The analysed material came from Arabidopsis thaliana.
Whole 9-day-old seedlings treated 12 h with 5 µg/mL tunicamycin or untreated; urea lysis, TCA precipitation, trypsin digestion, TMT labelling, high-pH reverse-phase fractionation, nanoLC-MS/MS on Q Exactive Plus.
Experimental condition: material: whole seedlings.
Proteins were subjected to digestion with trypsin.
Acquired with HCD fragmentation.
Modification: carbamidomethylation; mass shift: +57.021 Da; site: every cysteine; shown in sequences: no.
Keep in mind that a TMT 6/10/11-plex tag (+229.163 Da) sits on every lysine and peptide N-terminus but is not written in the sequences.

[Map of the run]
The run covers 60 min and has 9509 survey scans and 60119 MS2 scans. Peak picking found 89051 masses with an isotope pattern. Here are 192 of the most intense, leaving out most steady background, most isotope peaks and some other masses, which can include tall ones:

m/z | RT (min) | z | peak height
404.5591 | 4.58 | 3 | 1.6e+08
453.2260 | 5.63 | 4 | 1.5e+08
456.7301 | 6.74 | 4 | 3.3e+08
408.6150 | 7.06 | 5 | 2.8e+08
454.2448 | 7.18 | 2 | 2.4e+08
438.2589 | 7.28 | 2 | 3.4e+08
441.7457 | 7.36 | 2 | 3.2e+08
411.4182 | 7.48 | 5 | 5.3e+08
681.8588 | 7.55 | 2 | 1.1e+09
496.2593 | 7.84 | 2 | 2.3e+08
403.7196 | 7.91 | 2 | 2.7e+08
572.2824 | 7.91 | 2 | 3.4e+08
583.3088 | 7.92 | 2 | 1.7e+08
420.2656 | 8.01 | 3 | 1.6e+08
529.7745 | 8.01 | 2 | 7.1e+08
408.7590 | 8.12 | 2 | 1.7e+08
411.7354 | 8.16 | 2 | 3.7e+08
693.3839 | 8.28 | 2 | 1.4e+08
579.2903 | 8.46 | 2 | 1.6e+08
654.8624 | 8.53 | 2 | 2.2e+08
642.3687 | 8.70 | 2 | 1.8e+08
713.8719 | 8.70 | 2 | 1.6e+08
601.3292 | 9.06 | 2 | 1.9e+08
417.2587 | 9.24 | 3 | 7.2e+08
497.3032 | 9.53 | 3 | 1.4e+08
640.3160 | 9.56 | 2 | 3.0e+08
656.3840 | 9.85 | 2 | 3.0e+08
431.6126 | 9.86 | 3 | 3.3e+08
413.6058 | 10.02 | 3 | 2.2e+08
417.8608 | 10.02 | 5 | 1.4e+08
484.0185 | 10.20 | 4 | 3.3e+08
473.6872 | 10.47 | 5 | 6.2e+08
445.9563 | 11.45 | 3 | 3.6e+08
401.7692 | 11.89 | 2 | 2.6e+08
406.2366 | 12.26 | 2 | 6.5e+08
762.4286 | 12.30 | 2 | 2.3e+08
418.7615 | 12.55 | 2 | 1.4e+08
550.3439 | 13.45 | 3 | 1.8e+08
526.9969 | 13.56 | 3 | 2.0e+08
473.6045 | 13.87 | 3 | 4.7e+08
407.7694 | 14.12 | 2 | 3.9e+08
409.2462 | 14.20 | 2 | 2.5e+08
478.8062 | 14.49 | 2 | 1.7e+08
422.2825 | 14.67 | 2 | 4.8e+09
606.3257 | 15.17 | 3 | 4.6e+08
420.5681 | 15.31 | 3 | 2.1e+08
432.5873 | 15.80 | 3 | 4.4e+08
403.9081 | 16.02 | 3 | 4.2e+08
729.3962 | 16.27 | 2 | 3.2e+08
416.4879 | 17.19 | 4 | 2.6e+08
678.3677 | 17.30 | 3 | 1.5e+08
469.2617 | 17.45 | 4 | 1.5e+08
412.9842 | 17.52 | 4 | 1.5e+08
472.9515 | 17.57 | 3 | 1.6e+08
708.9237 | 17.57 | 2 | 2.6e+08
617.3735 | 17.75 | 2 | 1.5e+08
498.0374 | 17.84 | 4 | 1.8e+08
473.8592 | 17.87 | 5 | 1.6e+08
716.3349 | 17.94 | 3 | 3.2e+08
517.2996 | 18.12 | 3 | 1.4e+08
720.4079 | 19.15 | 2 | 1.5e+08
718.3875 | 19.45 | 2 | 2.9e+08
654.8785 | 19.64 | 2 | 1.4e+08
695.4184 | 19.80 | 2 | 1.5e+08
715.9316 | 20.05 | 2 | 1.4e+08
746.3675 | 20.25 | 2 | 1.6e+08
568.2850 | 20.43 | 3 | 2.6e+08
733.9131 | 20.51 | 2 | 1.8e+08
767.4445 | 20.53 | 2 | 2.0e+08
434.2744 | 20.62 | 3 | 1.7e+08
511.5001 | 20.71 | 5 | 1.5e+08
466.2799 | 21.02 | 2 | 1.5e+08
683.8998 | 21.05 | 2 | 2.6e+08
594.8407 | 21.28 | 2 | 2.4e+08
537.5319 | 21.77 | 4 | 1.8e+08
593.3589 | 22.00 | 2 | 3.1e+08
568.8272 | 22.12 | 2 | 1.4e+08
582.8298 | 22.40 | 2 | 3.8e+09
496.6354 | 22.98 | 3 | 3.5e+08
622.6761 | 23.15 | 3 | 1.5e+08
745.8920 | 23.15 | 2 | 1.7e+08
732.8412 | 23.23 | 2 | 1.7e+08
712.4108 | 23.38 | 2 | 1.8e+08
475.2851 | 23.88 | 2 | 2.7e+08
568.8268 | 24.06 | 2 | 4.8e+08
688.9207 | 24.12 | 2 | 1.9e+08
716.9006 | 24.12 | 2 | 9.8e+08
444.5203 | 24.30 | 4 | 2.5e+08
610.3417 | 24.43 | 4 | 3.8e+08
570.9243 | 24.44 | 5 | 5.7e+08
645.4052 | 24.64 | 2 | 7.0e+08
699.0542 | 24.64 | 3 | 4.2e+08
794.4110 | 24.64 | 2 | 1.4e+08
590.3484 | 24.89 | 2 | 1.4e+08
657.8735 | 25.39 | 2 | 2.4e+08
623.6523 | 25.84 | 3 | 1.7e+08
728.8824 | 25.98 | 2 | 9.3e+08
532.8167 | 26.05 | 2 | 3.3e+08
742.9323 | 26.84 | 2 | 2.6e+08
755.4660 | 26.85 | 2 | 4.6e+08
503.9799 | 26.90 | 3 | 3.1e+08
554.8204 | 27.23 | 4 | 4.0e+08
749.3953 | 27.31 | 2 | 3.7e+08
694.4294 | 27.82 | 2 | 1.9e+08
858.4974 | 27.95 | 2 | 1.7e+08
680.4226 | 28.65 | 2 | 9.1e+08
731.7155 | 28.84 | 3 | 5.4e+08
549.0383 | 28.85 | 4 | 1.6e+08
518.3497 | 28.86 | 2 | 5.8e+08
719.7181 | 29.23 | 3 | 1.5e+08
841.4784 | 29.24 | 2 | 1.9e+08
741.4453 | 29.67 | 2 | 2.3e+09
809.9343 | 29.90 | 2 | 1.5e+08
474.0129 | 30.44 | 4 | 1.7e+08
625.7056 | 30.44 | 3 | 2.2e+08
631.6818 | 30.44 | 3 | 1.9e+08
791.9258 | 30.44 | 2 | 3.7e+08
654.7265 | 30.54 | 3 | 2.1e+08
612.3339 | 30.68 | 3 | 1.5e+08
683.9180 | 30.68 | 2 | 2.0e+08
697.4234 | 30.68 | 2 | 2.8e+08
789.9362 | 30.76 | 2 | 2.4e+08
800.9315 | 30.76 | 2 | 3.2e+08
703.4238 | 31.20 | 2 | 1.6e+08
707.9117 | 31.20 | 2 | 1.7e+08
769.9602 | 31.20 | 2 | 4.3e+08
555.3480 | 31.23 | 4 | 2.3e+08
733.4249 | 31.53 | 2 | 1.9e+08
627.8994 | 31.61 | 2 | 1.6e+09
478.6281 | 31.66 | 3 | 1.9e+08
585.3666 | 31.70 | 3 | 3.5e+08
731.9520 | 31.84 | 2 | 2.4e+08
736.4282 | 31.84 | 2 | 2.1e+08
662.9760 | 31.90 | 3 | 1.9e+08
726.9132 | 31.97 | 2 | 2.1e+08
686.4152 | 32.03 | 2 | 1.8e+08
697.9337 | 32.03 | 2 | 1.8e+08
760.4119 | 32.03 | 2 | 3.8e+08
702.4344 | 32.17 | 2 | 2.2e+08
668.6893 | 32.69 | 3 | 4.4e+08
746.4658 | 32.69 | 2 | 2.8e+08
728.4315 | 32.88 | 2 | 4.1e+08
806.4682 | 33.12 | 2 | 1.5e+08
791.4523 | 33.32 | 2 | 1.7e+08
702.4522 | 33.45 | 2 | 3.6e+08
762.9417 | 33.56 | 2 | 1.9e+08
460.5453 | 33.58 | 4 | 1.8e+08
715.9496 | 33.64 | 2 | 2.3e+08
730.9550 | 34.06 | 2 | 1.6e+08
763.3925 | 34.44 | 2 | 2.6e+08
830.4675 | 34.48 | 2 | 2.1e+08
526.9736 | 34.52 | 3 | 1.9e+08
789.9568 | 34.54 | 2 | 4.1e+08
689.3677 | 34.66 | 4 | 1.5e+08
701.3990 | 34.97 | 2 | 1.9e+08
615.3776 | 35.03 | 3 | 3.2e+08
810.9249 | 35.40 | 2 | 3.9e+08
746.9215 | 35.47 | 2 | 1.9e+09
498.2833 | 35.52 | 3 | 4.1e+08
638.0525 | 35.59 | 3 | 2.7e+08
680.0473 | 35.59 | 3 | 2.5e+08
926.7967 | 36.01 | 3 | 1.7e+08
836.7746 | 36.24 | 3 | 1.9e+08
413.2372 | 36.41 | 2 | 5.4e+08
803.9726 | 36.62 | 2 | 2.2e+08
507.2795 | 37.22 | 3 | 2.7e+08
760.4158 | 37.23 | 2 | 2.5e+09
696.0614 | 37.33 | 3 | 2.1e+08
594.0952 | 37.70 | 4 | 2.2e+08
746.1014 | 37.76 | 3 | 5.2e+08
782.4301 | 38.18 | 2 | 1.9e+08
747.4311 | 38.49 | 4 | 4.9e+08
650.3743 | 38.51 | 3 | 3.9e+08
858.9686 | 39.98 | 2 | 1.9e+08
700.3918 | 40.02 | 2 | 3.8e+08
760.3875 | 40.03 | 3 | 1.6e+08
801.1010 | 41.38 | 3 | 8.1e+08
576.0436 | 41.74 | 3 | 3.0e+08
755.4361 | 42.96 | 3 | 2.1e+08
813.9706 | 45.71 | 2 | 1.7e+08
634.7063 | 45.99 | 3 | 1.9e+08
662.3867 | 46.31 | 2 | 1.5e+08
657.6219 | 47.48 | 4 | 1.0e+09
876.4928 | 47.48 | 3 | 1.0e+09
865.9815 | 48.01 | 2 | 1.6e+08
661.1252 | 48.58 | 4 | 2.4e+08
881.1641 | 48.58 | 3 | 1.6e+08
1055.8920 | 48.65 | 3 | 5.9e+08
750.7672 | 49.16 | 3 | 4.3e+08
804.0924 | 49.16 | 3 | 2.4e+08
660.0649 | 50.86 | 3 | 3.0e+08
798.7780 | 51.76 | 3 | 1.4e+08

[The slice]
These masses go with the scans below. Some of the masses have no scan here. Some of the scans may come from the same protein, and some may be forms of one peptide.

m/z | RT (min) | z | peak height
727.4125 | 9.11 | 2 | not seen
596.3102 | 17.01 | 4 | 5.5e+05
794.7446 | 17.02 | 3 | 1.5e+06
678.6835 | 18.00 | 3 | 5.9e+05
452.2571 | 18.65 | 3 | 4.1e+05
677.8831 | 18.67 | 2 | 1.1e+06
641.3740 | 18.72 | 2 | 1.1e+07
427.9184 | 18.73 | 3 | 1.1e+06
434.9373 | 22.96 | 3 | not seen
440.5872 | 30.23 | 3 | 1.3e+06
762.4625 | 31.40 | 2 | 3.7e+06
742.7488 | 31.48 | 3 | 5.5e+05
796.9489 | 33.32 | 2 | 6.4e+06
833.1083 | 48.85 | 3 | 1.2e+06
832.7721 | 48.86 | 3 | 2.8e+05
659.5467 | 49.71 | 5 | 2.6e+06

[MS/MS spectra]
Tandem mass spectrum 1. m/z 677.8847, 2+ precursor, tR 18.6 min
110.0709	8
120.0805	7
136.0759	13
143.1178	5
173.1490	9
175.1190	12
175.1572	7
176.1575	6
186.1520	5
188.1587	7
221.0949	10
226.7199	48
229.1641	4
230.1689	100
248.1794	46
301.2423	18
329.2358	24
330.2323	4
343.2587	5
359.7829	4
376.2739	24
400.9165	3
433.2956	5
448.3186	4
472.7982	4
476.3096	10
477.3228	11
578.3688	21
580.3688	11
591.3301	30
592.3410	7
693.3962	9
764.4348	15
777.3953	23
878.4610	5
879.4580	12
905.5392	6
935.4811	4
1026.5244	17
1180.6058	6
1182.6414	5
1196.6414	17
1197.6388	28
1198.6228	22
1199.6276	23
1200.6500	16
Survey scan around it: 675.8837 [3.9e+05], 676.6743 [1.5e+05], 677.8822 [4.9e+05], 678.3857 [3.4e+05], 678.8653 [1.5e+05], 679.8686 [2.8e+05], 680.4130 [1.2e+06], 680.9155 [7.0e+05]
Identified fragments: {"imm F": 120.0805, "whole tag": 230.1689, "a1": 301.2423, "b1": 329.2358, "y1": 376.2739, "b2": 476.3096, "y2": 477.3228, "y3": 578.3688, "b3": 591.3301, "b3 iso1": 592.3410, "y4": 693.3962, "y5": 764.4348, "b5": 777.3953, "y6": 879.4580, "y7": 1026.5244}
Ranking:
#1 VFDADTTK (confidence 0.99)

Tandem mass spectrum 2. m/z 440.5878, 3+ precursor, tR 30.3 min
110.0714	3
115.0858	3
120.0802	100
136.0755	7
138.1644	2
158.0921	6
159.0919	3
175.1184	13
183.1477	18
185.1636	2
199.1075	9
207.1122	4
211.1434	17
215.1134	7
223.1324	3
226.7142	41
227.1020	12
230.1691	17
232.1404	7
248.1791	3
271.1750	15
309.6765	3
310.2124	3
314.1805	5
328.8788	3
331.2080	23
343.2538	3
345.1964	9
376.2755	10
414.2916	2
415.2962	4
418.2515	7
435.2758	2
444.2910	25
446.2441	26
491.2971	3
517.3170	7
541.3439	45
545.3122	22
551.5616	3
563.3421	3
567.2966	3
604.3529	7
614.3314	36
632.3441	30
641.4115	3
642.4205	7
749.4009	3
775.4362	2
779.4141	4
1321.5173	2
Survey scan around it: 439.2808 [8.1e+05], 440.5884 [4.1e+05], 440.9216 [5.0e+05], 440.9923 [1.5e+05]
Identified fragments: {"imm F": 120.0802, "y1-NH3": 158.0921, "y1": 175.1184, "internal-PL-CO": 183.1477, "internal-PL": 211.1434, "y2-NH3": 215.1134, "whole tag": 230.1691, "y2": 232.1404, "y5^2": 271.1750, "internal-PLV": 310.2124, "y3-NH3": 314.1805, "y3": 331.2080, "b1": 345.1964, "a2": 418.2515, "y4": 444.2910, "b2": 446.2441, "a3": 517.3170, "y5": 541.3439, "b3": 545.3122, "a4": 604.3529, "b4-H2O": 614.3314, "b4": 632.3441, "b5": 779.4141}
Ranking:
#1 DTVSFPLVGR (confidence 0.99)

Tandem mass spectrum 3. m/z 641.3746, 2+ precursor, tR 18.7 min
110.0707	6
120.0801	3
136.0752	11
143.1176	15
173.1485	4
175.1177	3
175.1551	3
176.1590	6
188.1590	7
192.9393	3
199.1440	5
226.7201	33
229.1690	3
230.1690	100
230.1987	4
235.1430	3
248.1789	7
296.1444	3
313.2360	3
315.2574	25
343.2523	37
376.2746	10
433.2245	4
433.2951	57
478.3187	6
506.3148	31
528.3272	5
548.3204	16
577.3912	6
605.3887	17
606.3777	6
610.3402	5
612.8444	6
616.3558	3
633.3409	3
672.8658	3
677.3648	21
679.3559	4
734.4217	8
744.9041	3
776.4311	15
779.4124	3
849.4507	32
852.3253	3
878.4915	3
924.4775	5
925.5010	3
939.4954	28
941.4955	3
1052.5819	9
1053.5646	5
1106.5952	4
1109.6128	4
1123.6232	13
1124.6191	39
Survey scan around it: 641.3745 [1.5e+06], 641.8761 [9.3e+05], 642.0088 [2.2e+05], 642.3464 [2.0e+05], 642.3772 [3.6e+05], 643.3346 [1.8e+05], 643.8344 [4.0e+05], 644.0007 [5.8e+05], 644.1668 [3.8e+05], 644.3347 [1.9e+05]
Identified fragments: {"imm Y": 136.0752, "whole tag": 230.1690, "a1": 315.2574, "b1": 343.2523, "y1": 376.2746, "y2": 433.2951, "a2": 478.3187, "b2": 506.3148, "y3": 548.3204, "a3": 577.3912, "b3": 605.3887, "y4": 677.3648, "b4": 734.4217, "y5": 776.4311, "b5": 849.4507, "y6": 939.4954}
Ranking:
#1 LYVEDGK (confidence 0.99)

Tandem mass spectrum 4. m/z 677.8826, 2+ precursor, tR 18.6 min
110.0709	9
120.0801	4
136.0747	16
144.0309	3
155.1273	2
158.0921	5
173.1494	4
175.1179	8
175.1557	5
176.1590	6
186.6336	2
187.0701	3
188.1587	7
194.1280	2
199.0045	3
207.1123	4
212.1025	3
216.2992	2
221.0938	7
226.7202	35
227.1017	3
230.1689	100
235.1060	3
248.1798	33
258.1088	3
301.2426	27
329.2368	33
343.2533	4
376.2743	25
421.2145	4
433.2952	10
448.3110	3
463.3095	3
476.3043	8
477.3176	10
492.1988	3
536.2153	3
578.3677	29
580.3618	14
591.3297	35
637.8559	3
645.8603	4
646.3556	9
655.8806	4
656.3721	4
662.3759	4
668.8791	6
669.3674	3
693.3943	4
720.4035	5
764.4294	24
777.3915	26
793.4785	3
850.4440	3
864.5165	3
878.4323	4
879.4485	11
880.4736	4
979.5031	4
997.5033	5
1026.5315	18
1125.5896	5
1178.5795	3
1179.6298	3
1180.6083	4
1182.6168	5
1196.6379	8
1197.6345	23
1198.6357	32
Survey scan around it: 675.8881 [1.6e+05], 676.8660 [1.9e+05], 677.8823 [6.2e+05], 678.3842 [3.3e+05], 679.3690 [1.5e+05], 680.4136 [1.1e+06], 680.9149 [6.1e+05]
Same precursor as scan 1 and at about the same time. Shared peaks include that scan's b5, y1, y2, y3, y4, y5, y6 and y7.
Identified fragments: {"imm F": 120.0801, "whole tag": 230.1689, "a1": 301.2426, "b1": 329.2368, "y1": 376.2743, "a2": 448.3110, "b2": 476.3043, "y2": 477.3176, "y3": 578.3677, "b3": 591.3297, "b4": 662.3759, "parent-H2O^2": 668.8791, "parent-NH3^2": 669.3674, "y4": 693.3943, "y5": 764.4294, "b5": 777.3915, "a6": 850.4440, "b6": 878.4323, "y6": 879.4485, "y7": 1026.5315}
Ranking:
#1 VFDADTTK (confidence 0.99)

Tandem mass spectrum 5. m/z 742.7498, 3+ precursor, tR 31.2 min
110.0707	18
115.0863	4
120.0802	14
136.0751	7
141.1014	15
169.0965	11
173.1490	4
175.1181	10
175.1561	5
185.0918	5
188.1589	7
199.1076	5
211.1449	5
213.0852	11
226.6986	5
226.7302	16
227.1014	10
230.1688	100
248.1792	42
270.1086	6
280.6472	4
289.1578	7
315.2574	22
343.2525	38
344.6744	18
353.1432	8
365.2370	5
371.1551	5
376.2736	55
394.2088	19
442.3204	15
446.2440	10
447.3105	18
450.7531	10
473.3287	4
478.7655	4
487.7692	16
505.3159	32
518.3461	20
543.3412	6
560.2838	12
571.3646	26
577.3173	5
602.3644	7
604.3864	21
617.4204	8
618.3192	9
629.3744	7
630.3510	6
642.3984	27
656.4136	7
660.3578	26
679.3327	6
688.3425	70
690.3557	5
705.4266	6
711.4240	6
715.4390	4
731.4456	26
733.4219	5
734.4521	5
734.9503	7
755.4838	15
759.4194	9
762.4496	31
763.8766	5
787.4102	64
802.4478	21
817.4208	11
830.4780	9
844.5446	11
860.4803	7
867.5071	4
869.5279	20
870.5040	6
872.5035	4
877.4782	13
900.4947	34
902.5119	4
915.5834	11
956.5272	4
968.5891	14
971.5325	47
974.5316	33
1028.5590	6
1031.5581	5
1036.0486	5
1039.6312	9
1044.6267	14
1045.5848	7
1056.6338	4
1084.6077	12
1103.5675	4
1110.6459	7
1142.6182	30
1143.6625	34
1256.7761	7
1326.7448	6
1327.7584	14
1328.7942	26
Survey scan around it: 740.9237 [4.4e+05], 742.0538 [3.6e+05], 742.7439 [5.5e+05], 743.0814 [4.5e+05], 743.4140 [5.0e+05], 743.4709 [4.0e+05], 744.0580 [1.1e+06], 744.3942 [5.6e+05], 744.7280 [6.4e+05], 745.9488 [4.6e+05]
Identified fragments: {"whole tag": 230.1688, "internal-PDG": 270.1086, "internal-PDGT": 371.1551, "y1": 376.2736, "b2": 446.2440, "y7-H2O^2": 478.7655, "y7^2": 487.7692, "y2": 505.3159, "b3": 560.2838, "y3": 604.3864, "a4": 660.3578, "b4": 688.3425, "y4": 705.4266, "a5": 759.4194, "y5": 762.4496, "b5": 787.4102, "a6": 872.5035, "y6": 877.4782, "b6": 900.4947, "y7-H2O": 956.5272, "b7": 971.5325, "y7": 974.5316, "a8": 1056.6338, "b8": 1084.6077, "y9": 1142.6182, "y11": 1326.7448}
Ranking:
#1 TN[+0.9840]NQVLALPAPDGTVEK (confidence 0.90)
#2 TNN[+0.9840]QVLALPAPDGTVEK (confidence 0.10)

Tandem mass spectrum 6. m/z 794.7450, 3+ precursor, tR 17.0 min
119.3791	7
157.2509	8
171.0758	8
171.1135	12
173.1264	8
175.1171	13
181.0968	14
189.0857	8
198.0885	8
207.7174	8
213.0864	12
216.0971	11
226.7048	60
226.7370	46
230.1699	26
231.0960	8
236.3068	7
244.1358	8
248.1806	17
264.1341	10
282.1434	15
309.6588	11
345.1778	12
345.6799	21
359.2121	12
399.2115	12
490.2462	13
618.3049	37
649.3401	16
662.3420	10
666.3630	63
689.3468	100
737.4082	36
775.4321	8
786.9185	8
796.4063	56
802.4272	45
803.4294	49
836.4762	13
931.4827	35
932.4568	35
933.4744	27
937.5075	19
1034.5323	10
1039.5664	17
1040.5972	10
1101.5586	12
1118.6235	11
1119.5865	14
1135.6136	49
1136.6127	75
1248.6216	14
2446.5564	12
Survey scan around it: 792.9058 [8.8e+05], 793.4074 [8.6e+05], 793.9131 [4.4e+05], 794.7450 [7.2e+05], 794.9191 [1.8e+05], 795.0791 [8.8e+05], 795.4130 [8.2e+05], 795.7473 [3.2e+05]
Identified fragments: {"internal-TS-H2O": 171.0758, "internal-VA": 171.1135, "y1": 175.1171, "internal-TS": 189.0857, "internal-SQ-H2O": 198.0885, "internal-ET-H2O": 213.0864, "internal-SQ": 216.0971, "whole tag": 230.1699, "internal-ET": 231.0960, "y2-H2O": 244.1358, "b1": 359.2121, "y3": 399.2115, "b2": 490.2462, "b3": 618.3049, "y6-NH3": 649.3401, "y6": 666.3630, "b4": 689.3468, "y7": 737.4082, "b5": 802.4272, "y8": 836.4762, "b6": 931.4827, "y9": 937.5075, "b8-H2O": 1101.5586, "y11-NH3": 1118.6235, "b8": 1119.5865, "y11": 1135.6136}
Ranking:
#1 EMQAIETSQPTTVAPAVHSR (confidence 0.99)

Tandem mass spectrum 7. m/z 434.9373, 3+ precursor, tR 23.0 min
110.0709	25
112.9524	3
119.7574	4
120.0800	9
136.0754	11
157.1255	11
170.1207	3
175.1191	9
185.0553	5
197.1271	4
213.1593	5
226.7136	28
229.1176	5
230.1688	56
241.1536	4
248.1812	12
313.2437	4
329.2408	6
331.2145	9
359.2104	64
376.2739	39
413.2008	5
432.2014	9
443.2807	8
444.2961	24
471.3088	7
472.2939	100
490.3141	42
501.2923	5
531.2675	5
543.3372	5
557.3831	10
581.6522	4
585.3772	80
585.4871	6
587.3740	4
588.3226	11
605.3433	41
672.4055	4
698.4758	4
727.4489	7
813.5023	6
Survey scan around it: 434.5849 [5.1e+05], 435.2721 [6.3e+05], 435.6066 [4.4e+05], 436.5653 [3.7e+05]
Identified fragments: {"internal-ID": 229.1176, "whole tag": 230.1688, "a1": 331.2145, "b1": 359.2104, "y1": 376.2739, "a2": 444.2961, "b2": 472.2939, "y2": 490.3141, "a3": 557.3831, "b3": 585.3772, "y3": 605.3433}
Ranking:
#1 EILIDNK (confidence 0.99)

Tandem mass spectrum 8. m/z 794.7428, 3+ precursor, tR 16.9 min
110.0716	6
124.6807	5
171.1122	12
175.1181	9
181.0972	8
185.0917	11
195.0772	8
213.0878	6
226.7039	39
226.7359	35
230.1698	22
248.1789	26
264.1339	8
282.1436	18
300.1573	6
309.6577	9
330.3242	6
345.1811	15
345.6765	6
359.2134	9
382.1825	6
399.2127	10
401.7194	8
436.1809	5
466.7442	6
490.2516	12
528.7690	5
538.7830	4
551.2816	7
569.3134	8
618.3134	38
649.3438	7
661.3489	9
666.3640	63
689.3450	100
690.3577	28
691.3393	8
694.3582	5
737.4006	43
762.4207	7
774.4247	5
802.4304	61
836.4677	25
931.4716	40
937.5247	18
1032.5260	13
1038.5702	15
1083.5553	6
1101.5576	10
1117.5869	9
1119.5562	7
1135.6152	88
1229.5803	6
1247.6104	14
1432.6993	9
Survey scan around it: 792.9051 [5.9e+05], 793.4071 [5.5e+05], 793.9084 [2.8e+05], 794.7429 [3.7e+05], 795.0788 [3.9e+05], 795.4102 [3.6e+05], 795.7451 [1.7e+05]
Same precursor as scan 6 and at about the same time. Recurring here: that scan's b6, y1, y3, y6, y7, y8, y9 and y11.
Identified fragments: {"imm H": 110.0716, "internal-VA": 171.1122, "y1": 175.1181, "whole tag": 230.1698, "internal-PTT-H2O": 282.1436, "internal-PTT": 300.1573, "b1": 359.2134, "y3-NH3": 382.1825, "y3": 399.2127, "b2": 490.2516, "y5": 569.3134, "b3": 618.3134, "y6-NH3": 649.3438, "a4": 661.3489, "y6": 666.3640, "b4": 689.3450, "b4 iso1": 690.3577, "y7": 737.4006, "a5": 774.4247, "b5": 802.4304, "y8": 836.4677, "b6": 931.4716, "y9": 937.5247, "b7": 1032.5260, "y10": 1038.5702, "b8-H2O": 1101.5576, "y11-H2O": 1117.5869, "b8": 1119.5562, "y11": 1135.6152, "b9-H2O": 1229.5803, "b9": 1247.6104}
Ranking:
#1 EMQAIETSQPTTVAPAVHSR (confidence 0.99)

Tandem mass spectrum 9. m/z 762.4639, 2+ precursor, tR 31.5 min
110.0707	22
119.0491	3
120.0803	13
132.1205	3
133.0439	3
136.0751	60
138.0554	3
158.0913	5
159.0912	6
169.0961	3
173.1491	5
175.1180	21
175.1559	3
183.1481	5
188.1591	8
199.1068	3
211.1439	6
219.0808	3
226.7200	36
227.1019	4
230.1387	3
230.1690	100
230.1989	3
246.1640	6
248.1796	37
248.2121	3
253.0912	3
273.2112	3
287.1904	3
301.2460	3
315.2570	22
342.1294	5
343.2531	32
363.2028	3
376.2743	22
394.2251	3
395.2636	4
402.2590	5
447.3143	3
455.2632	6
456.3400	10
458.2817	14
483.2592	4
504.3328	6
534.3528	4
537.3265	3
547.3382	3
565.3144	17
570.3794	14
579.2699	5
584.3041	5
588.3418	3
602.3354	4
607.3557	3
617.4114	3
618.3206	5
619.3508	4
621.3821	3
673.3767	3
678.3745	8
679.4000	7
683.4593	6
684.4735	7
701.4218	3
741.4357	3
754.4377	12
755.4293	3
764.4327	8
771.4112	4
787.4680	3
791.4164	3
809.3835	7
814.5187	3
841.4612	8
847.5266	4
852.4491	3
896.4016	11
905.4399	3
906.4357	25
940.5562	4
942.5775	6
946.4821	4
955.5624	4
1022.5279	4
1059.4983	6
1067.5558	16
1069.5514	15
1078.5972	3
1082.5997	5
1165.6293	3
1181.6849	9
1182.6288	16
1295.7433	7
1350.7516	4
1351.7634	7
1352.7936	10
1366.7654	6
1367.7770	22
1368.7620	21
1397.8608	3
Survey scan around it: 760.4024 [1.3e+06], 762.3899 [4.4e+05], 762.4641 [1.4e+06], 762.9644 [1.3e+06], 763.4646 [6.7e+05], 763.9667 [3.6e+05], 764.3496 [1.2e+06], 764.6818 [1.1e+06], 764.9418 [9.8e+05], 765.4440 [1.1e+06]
Identified fragments: {"imm Y": 136.0751, "whole tag": 230.1690, "a1": 315.2570, "b1": 343.2531, "y1": 376.2743, "y2": 447.3143, "b2": 456.3400, "y3": 534.3528, "b3": 570.3794, "y4": 621.3821, "b4": 683.4593, "y6": 841.4612, "y9": 1181.6849}
Ranking:
#1 LLNLYGSSAK (confidence 0.98)

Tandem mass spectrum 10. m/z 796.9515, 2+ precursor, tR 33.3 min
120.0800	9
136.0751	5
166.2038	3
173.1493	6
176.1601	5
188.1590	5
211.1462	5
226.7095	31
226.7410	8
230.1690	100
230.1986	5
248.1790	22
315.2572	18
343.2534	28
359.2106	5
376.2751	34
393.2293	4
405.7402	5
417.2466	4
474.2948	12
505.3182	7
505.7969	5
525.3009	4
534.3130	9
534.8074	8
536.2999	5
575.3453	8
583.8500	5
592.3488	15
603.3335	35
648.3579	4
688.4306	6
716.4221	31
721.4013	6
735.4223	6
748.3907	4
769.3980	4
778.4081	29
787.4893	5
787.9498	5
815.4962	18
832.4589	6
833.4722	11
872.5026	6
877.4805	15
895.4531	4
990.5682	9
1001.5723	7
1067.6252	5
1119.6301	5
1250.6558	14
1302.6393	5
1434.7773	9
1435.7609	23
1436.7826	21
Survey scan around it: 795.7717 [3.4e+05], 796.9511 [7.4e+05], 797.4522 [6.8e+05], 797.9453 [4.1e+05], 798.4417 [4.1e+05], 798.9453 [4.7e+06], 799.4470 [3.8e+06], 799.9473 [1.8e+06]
Identified fragments: {"whole tag": 230.1690, "a1": 315.2572, "b1": 343.2534, "y1": 376.2751, "b2": 474.2948, "y2": 505.3182, "a3": 575.3453, "y3": 592.3488, "b3": 603.3335, "a4": 688.4306, "b4": 716.4221, "y4": 721.4013, "y5": 778.4081, "a5": 787.4893, "parent-H2O^2": 787.9498, "b5": 815.4962, "b6": 872.5026, "y6": 877.4805, "y7": 990.5682, "b7": 1001.5723, "y8": 1119.6301, "y9": 1250.6558}
Ranking:
#1 LMELVGESEK (confidence 0.99)

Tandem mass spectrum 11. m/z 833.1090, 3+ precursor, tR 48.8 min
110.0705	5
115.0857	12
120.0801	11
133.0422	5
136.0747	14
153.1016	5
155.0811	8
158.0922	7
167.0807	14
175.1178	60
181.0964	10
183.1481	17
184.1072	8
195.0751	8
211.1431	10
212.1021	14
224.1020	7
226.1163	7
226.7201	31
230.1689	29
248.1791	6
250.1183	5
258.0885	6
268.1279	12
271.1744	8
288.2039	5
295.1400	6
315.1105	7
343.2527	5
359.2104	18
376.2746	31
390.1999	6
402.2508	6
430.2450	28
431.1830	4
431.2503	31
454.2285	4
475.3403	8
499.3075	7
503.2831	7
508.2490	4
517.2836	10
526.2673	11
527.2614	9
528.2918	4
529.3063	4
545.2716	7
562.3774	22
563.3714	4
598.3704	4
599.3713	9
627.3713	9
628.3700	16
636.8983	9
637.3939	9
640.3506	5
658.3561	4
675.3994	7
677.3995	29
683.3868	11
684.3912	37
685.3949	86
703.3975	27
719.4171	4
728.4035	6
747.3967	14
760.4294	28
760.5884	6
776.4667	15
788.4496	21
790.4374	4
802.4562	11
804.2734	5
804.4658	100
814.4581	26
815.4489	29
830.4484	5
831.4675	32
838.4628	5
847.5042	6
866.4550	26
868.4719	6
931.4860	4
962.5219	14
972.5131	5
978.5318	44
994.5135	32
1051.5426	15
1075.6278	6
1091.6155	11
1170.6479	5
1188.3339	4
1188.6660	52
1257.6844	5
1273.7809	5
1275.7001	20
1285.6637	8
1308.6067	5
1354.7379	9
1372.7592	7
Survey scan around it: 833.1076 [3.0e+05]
Identified fragments: {"imm C(cam)": 133.0422, "imm Y": 136.0747, "whole tag": 230.1689, "internal-GPC": 315.1105, "b1": 343.2527, "y1": 376.2746, "y2": 475.3403, "b3-H2O": 499.3075, "y8-H2O^2": 529.3063, "y3": 562.3774, "y3 iso1": 563.3714, "a4": 675.3994, "y4": 677.3995, "b4-H2O": 685.3949, "b4": 703.3975, "y5": 776.4667, "a5": 838.4628, "y6": 847.5042, "b5": 866.4550, "y7": 962.5219, "b6": 994.5135, "b7": 1051.5426, "y8": 1075.6278, "b9": 1308.6067}
Ranking:
#1 LSSWYQGPCLLDAVDSVK selected as M+1 (confidence 0.99)

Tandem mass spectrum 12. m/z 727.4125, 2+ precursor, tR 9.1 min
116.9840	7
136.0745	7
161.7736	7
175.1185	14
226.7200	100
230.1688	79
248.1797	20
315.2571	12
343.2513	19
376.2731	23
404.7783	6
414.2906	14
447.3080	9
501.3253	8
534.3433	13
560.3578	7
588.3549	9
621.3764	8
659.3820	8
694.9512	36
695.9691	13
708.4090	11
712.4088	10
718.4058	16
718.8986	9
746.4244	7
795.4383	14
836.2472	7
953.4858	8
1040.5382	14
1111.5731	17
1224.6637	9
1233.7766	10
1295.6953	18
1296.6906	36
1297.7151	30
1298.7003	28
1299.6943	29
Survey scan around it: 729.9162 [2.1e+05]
Identified fragments: {"whole tag": 230.1688, "a1": 315.2571, "b1": 343.2513, "y1": 376.2731, "b2": 414.2906, "y2": 447.3080, "b3": 501.3253, "y3": 534.3433, "a4": 560.3578, "b4": 588.3549, "y4": 621.3764, "b5": 659.3820, "y5": 708.4090, "parent-H2O^2": 718.4058, "parent-NH3^2": 718.8986, "b6": 746.4244, "y6": 795.4383, "y9": 1040.5382, "y10": 1111.5731}
Ranking:
#1 LASSASSSSAK (confidence 0.99)

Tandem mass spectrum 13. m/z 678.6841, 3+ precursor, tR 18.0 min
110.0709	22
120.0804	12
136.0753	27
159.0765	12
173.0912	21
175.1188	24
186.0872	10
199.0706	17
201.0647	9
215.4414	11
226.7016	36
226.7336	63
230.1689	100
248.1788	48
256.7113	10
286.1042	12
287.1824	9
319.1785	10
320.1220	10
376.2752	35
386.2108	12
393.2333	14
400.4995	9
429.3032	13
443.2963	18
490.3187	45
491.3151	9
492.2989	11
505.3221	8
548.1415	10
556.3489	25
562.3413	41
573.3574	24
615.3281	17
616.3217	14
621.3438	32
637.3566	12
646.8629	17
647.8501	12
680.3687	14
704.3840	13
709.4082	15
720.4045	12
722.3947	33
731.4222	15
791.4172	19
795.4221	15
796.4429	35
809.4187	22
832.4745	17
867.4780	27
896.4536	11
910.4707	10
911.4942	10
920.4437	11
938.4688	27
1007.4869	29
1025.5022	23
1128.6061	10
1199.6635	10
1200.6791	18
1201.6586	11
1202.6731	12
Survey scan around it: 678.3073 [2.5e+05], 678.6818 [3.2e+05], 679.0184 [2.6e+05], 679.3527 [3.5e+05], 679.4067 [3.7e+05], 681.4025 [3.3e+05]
Identified fragments: {"imm Y": 136.0753, "whole tag": 230.1689, "y3-CH4SO^2": 287.1824, "y3^2": 319.1785, "y1": 376.2752, "b1": 393.2333, "y2": 490.3187, "y2 iso1": 491.3151, "b2": 492.2989, "y3-CH4SO": 573.3574, "b3": 621.3438, "y3": 637.3566, "b4-H2O": 704.3840, "y4-H2O": 720.4045, "b4": 722.3947, "y5-CH4SO": 731.4222, "b5-H2O": 791.4172, "y5": 795.4221, "b5": 809.4187, "y6-CH4SO": 832.4745, "y6": 896.4536, "a6": 910.4707, "b6-H2O": 920.4437, "b6": 938.4688, "b7-H2O": 1007.4869, "b7": 1025.5022}
Ranking:
#1 YVETSESLTGTM[+15.9949]NK (confidence 0.99)

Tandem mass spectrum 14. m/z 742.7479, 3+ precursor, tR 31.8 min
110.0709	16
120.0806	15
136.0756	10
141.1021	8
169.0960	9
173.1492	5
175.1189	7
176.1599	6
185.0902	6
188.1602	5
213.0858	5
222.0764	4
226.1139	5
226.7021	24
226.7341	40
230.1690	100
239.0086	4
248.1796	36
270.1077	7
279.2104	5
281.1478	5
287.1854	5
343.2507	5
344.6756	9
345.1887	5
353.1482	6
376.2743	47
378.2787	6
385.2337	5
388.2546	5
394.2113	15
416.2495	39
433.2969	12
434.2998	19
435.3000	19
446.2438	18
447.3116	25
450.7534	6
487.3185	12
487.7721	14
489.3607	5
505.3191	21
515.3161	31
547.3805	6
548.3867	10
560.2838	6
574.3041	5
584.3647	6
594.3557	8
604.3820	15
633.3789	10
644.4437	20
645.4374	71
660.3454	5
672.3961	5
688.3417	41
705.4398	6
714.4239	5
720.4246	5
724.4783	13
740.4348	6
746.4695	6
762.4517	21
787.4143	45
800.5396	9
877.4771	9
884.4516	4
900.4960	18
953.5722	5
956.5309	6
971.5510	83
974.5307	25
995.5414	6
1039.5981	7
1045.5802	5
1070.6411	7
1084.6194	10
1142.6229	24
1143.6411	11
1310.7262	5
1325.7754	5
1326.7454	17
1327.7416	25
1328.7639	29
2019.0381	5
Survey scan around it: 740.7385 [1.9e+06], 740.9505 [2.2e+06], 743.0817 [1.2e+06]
Same precursor as scan 5. Shared peaks include scan 5's y3, y4, y5, y6, y7, y7^2, y9 and y11.
Identified fragments: {"whole tag": 230.1690, "internal-PDG": 270.1077, "y1": 376.2743, "b2": 446.2438, "y2-H2O": 487.3185, "y7^2": 487.7721, "y2": 505.3191, "b3": 560.2838, "y3": 604.3820, "a4": 660.3454, "b4": 688.3417, "y4": 705.4398, "y12^2": 720.4246, "y5": 762.4517, "b5": 787.4143, "y6": 877.4771, "b6": 900.4960, "y7-H2O": 956.5309, "b7": 971.5510, "y7": 974.5307, "y8": 1045.5802, "b8": 1084.6194, "y9": 1142.6229, "y9 iso1": 1143.6411, "y11": 1326.7454, "y11 iso1": 1327.7416, "y11 iso2": 1328.7639}
Ranking:
#1 TN[+0.9840]NQVLALPAPDGTVEK (confidence 0.95)

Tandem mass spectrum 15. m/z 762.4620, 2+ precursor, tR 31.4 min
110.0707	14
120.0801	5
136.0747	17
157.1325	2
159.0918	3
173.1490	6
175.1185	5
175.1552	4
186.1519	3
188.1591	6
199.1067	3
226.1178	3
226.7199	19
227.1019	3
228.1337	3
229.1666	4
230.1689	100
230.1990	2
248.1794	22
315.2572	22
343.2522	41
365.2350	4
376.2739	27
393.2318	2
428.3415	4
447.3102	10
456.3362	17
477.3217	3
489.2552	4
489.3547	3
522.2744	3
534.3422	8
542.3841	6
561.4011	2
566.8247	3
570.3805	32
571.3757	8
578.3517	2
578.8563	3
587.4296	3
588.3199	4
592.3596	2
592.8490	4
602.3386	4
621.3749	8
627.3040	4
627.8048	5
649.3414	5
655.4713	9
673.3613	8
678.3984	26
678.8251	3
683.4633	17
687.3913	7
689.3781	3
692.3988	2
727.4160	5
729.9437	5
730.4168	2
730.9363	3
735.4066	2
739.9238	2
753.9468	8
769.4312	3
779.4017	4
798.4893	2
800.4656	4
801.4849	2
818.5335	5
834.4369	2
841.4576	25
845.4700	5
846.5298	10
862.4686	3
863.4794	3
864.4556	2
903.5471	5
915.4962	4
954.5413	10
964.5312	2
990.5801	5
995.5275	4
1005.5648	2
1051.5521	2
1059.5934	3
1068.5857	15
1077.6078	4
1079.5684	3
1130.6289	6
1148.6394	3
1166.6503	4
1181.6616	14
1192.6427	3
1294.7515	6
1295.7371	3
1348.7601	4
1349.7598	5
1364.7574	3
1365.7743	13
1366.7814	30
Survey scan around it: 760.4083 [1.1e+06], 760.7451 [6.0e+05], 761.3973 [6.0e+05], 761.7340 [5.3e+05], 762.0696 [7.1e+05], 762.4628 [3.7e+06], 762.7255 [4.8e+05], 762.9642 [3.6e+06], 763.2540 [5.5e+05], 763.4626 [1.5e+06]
Same precursor as scan 9 and at about the same time. The peaks in common include scan 9's b3, b4, y1, y2, y3, y4, y6 and y9.
Identified fragments: {"imm Y": 136.0747, "internal-LN": 228.1337, "whole tag": 230.1689, "a1": 315.2572, "b1": 343.2522, "y1": 376.2739, "a2": 428.3415, "y2": 447.3102, "b2": 456.3362, "y3": 534.3422, "a3": 542.3841, "b3": 570.3805, "b3 iso1": 571.3757, "y4": 621.3749, "a4": 655.4713, "y5": 678.3984, "b4": 683.4633, "parent-NH3^2": 753.9468, "a5": 818.5335, "y6": 841.4576, "b5": 846.5298, "b6": 903.5471, "y7": 954.5413, "b7": 990.5801, "y8-NH3": 1051.5521, "b8-H2O": 1059.5934, "y8": 1068.5857, "b8": 1077.6078, "b9-H2O": 1130.6289, "b9": 1148.6394, "y9": 1181.6616}
Ranking:
#1 LLNLYGSSAK (confidence 0.99)

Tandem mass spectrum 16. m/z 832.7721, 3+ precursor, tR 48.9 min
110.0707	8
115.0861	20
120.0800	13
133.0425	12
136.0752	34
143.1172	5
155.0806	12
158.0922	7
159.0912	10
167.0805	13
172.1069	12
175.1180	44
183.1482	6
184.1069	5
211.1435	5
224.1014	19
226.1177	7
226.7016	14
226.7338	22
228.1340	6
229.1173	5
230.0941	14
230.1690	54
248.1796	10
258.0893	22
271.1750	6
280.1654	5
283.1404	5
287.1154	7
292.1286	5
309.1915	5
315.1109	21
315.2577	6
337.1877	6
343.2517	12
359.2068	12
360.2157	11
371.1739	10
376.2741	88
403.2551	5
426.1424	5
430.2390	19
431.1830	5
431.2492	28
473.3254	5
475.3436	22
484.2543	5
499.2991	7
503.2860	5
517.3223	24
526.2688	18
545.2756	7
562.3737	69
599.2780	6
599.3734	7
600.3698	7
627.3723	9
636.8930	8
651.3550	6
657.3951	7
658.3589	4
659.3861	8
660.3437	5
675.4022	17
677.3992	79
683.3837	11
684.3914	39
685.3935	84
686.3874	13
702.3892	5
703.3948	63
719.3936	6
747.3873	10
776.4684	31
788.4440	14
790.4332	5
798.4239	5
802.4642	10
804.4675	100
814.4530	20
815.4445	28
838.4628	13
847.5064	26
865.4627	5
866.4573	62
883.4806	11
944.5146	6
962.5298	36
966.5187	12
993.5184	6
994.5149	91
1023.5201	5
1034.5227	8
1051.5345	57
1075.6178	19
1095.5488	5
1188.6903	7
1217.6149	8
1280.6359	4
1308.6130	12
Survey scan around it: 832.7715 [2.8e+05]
Identified fragments: {"imm C(cam)": 133.0425, "imm Y": 136.0752, "internal-GP": 155.0806, "imm W": 159.0912, "internal-LD": 229.1173, "internal-PC-CO": 230.0941, "whole tag": 230.1690, "internal-PC": 258.0893, "internal-QGP": 283.1404, "internal-YQ": 292.1286, "internal-GPC": 315.1109, "a1": 315.2577, "b1": 343.2517, "internal-PCL": 371.1739, "y1": 376.2741, "y2": 475.3436, "internal-PCLL": 484.2543, "b3-H2O": 499.2991, "b3": 517.3223, "y3": 562.3737, "internal-PCLLD": 599.2780, "y4-H2O": 659.3861, "a4": 675.4022, "y4": 677.3992, "b4": 703.3948, "y5": 776.4684, "a5": 838.4628, "y6": 847.5064, "b5": 866.4573, "y7-H2O": 944.5146, "y7": 962.5298, "a6": 966.5187, "b6": 994.5149, "b7": 1051.5345, "y8": 1075.6178, "y9": 1188.6903, "a9": 1280.6359, "b9": 1308.6130}
Ranking:
#1 LSSWYQGPCLLDAVDSVK (confidence 0.99)

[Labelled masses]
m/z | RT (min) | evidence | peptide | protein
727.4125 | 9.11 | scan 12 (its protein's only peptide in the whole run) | LASSASSSSAK | AHL14 (rests on one peptide)
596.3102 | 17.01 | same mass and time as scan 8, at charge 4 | EMQAIETSQPTTVAPAVHSR | hypothetical protein (A0A384LIF9)
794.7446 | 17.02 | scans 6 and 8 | EMQAIETSQPTTVAPAVHSR | hypothetical protein (A0A384LIF9)
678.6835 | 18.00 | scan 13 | YVETSESLTGTM[+15.9949]NK | Tr-type G domain-containing protein (A0A178UR52)
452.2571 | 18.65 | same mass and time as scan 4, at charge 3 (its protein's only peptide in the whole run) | VFDADTTK | RPN5B (rests on one peptide)
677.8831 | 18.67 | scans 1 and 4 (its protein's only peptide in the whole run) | VFDADTTK | RPN5B (rests on one peptide)
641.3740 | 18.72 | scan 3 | LYVEDGK | MUK11.15
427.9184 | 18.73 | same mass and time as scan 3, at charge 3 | LYVEDGK | MUK11.15
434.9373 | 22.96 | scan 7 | EILIDNK | MUK11.15
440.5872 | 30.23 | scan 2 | DTVSFPLVGR | MUK11.15
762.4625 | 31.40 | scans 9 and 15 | LLNLYGSSAK | MUK11.15
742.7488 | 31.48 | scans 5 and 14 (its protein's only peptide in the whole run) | TN[+0.9840]NQVLALPAPDGTVEK | At2g25430 (rests on one peptide)
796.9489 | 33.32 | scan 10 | LMELVGESEK | hypothetical protein (A0A384LIF9)
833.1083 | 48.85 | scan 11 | LSSWYQGPCLLDAVDSVK selected as M+1 | Tr-type G domain-containing protein (A0A178UR52)
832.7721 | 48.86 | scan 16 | LSSWYQGPCLLDAVDSVK | Tr-type G domain-containing protein (A0A178UR52)
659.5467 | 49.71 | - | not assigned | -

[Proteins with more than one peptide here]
- Scans 2, 3, 7, 9 and 15: 4 peptides of Nuclear transport factor 2 (NTF2) family protein (MUK11.15, Q9FMC7). These scans cover residues 29-38, 96-102, 120-126 and 143-152 of its 178 residues.
- Scans 6, 8 and 10: 2 peptides of hypothetical protein (AXX17_At3g09680, A0A384LIF9). These scans cover residues 3-22 and 152-161 of its 178 residues.
- Scans 11, 13 and 16: 2 peptides of Tr-type G domain-containing protein (AXX17_At5g10290, A0A178UR52). These scans cover residues 256-269 and 512-529 of its 738 residues.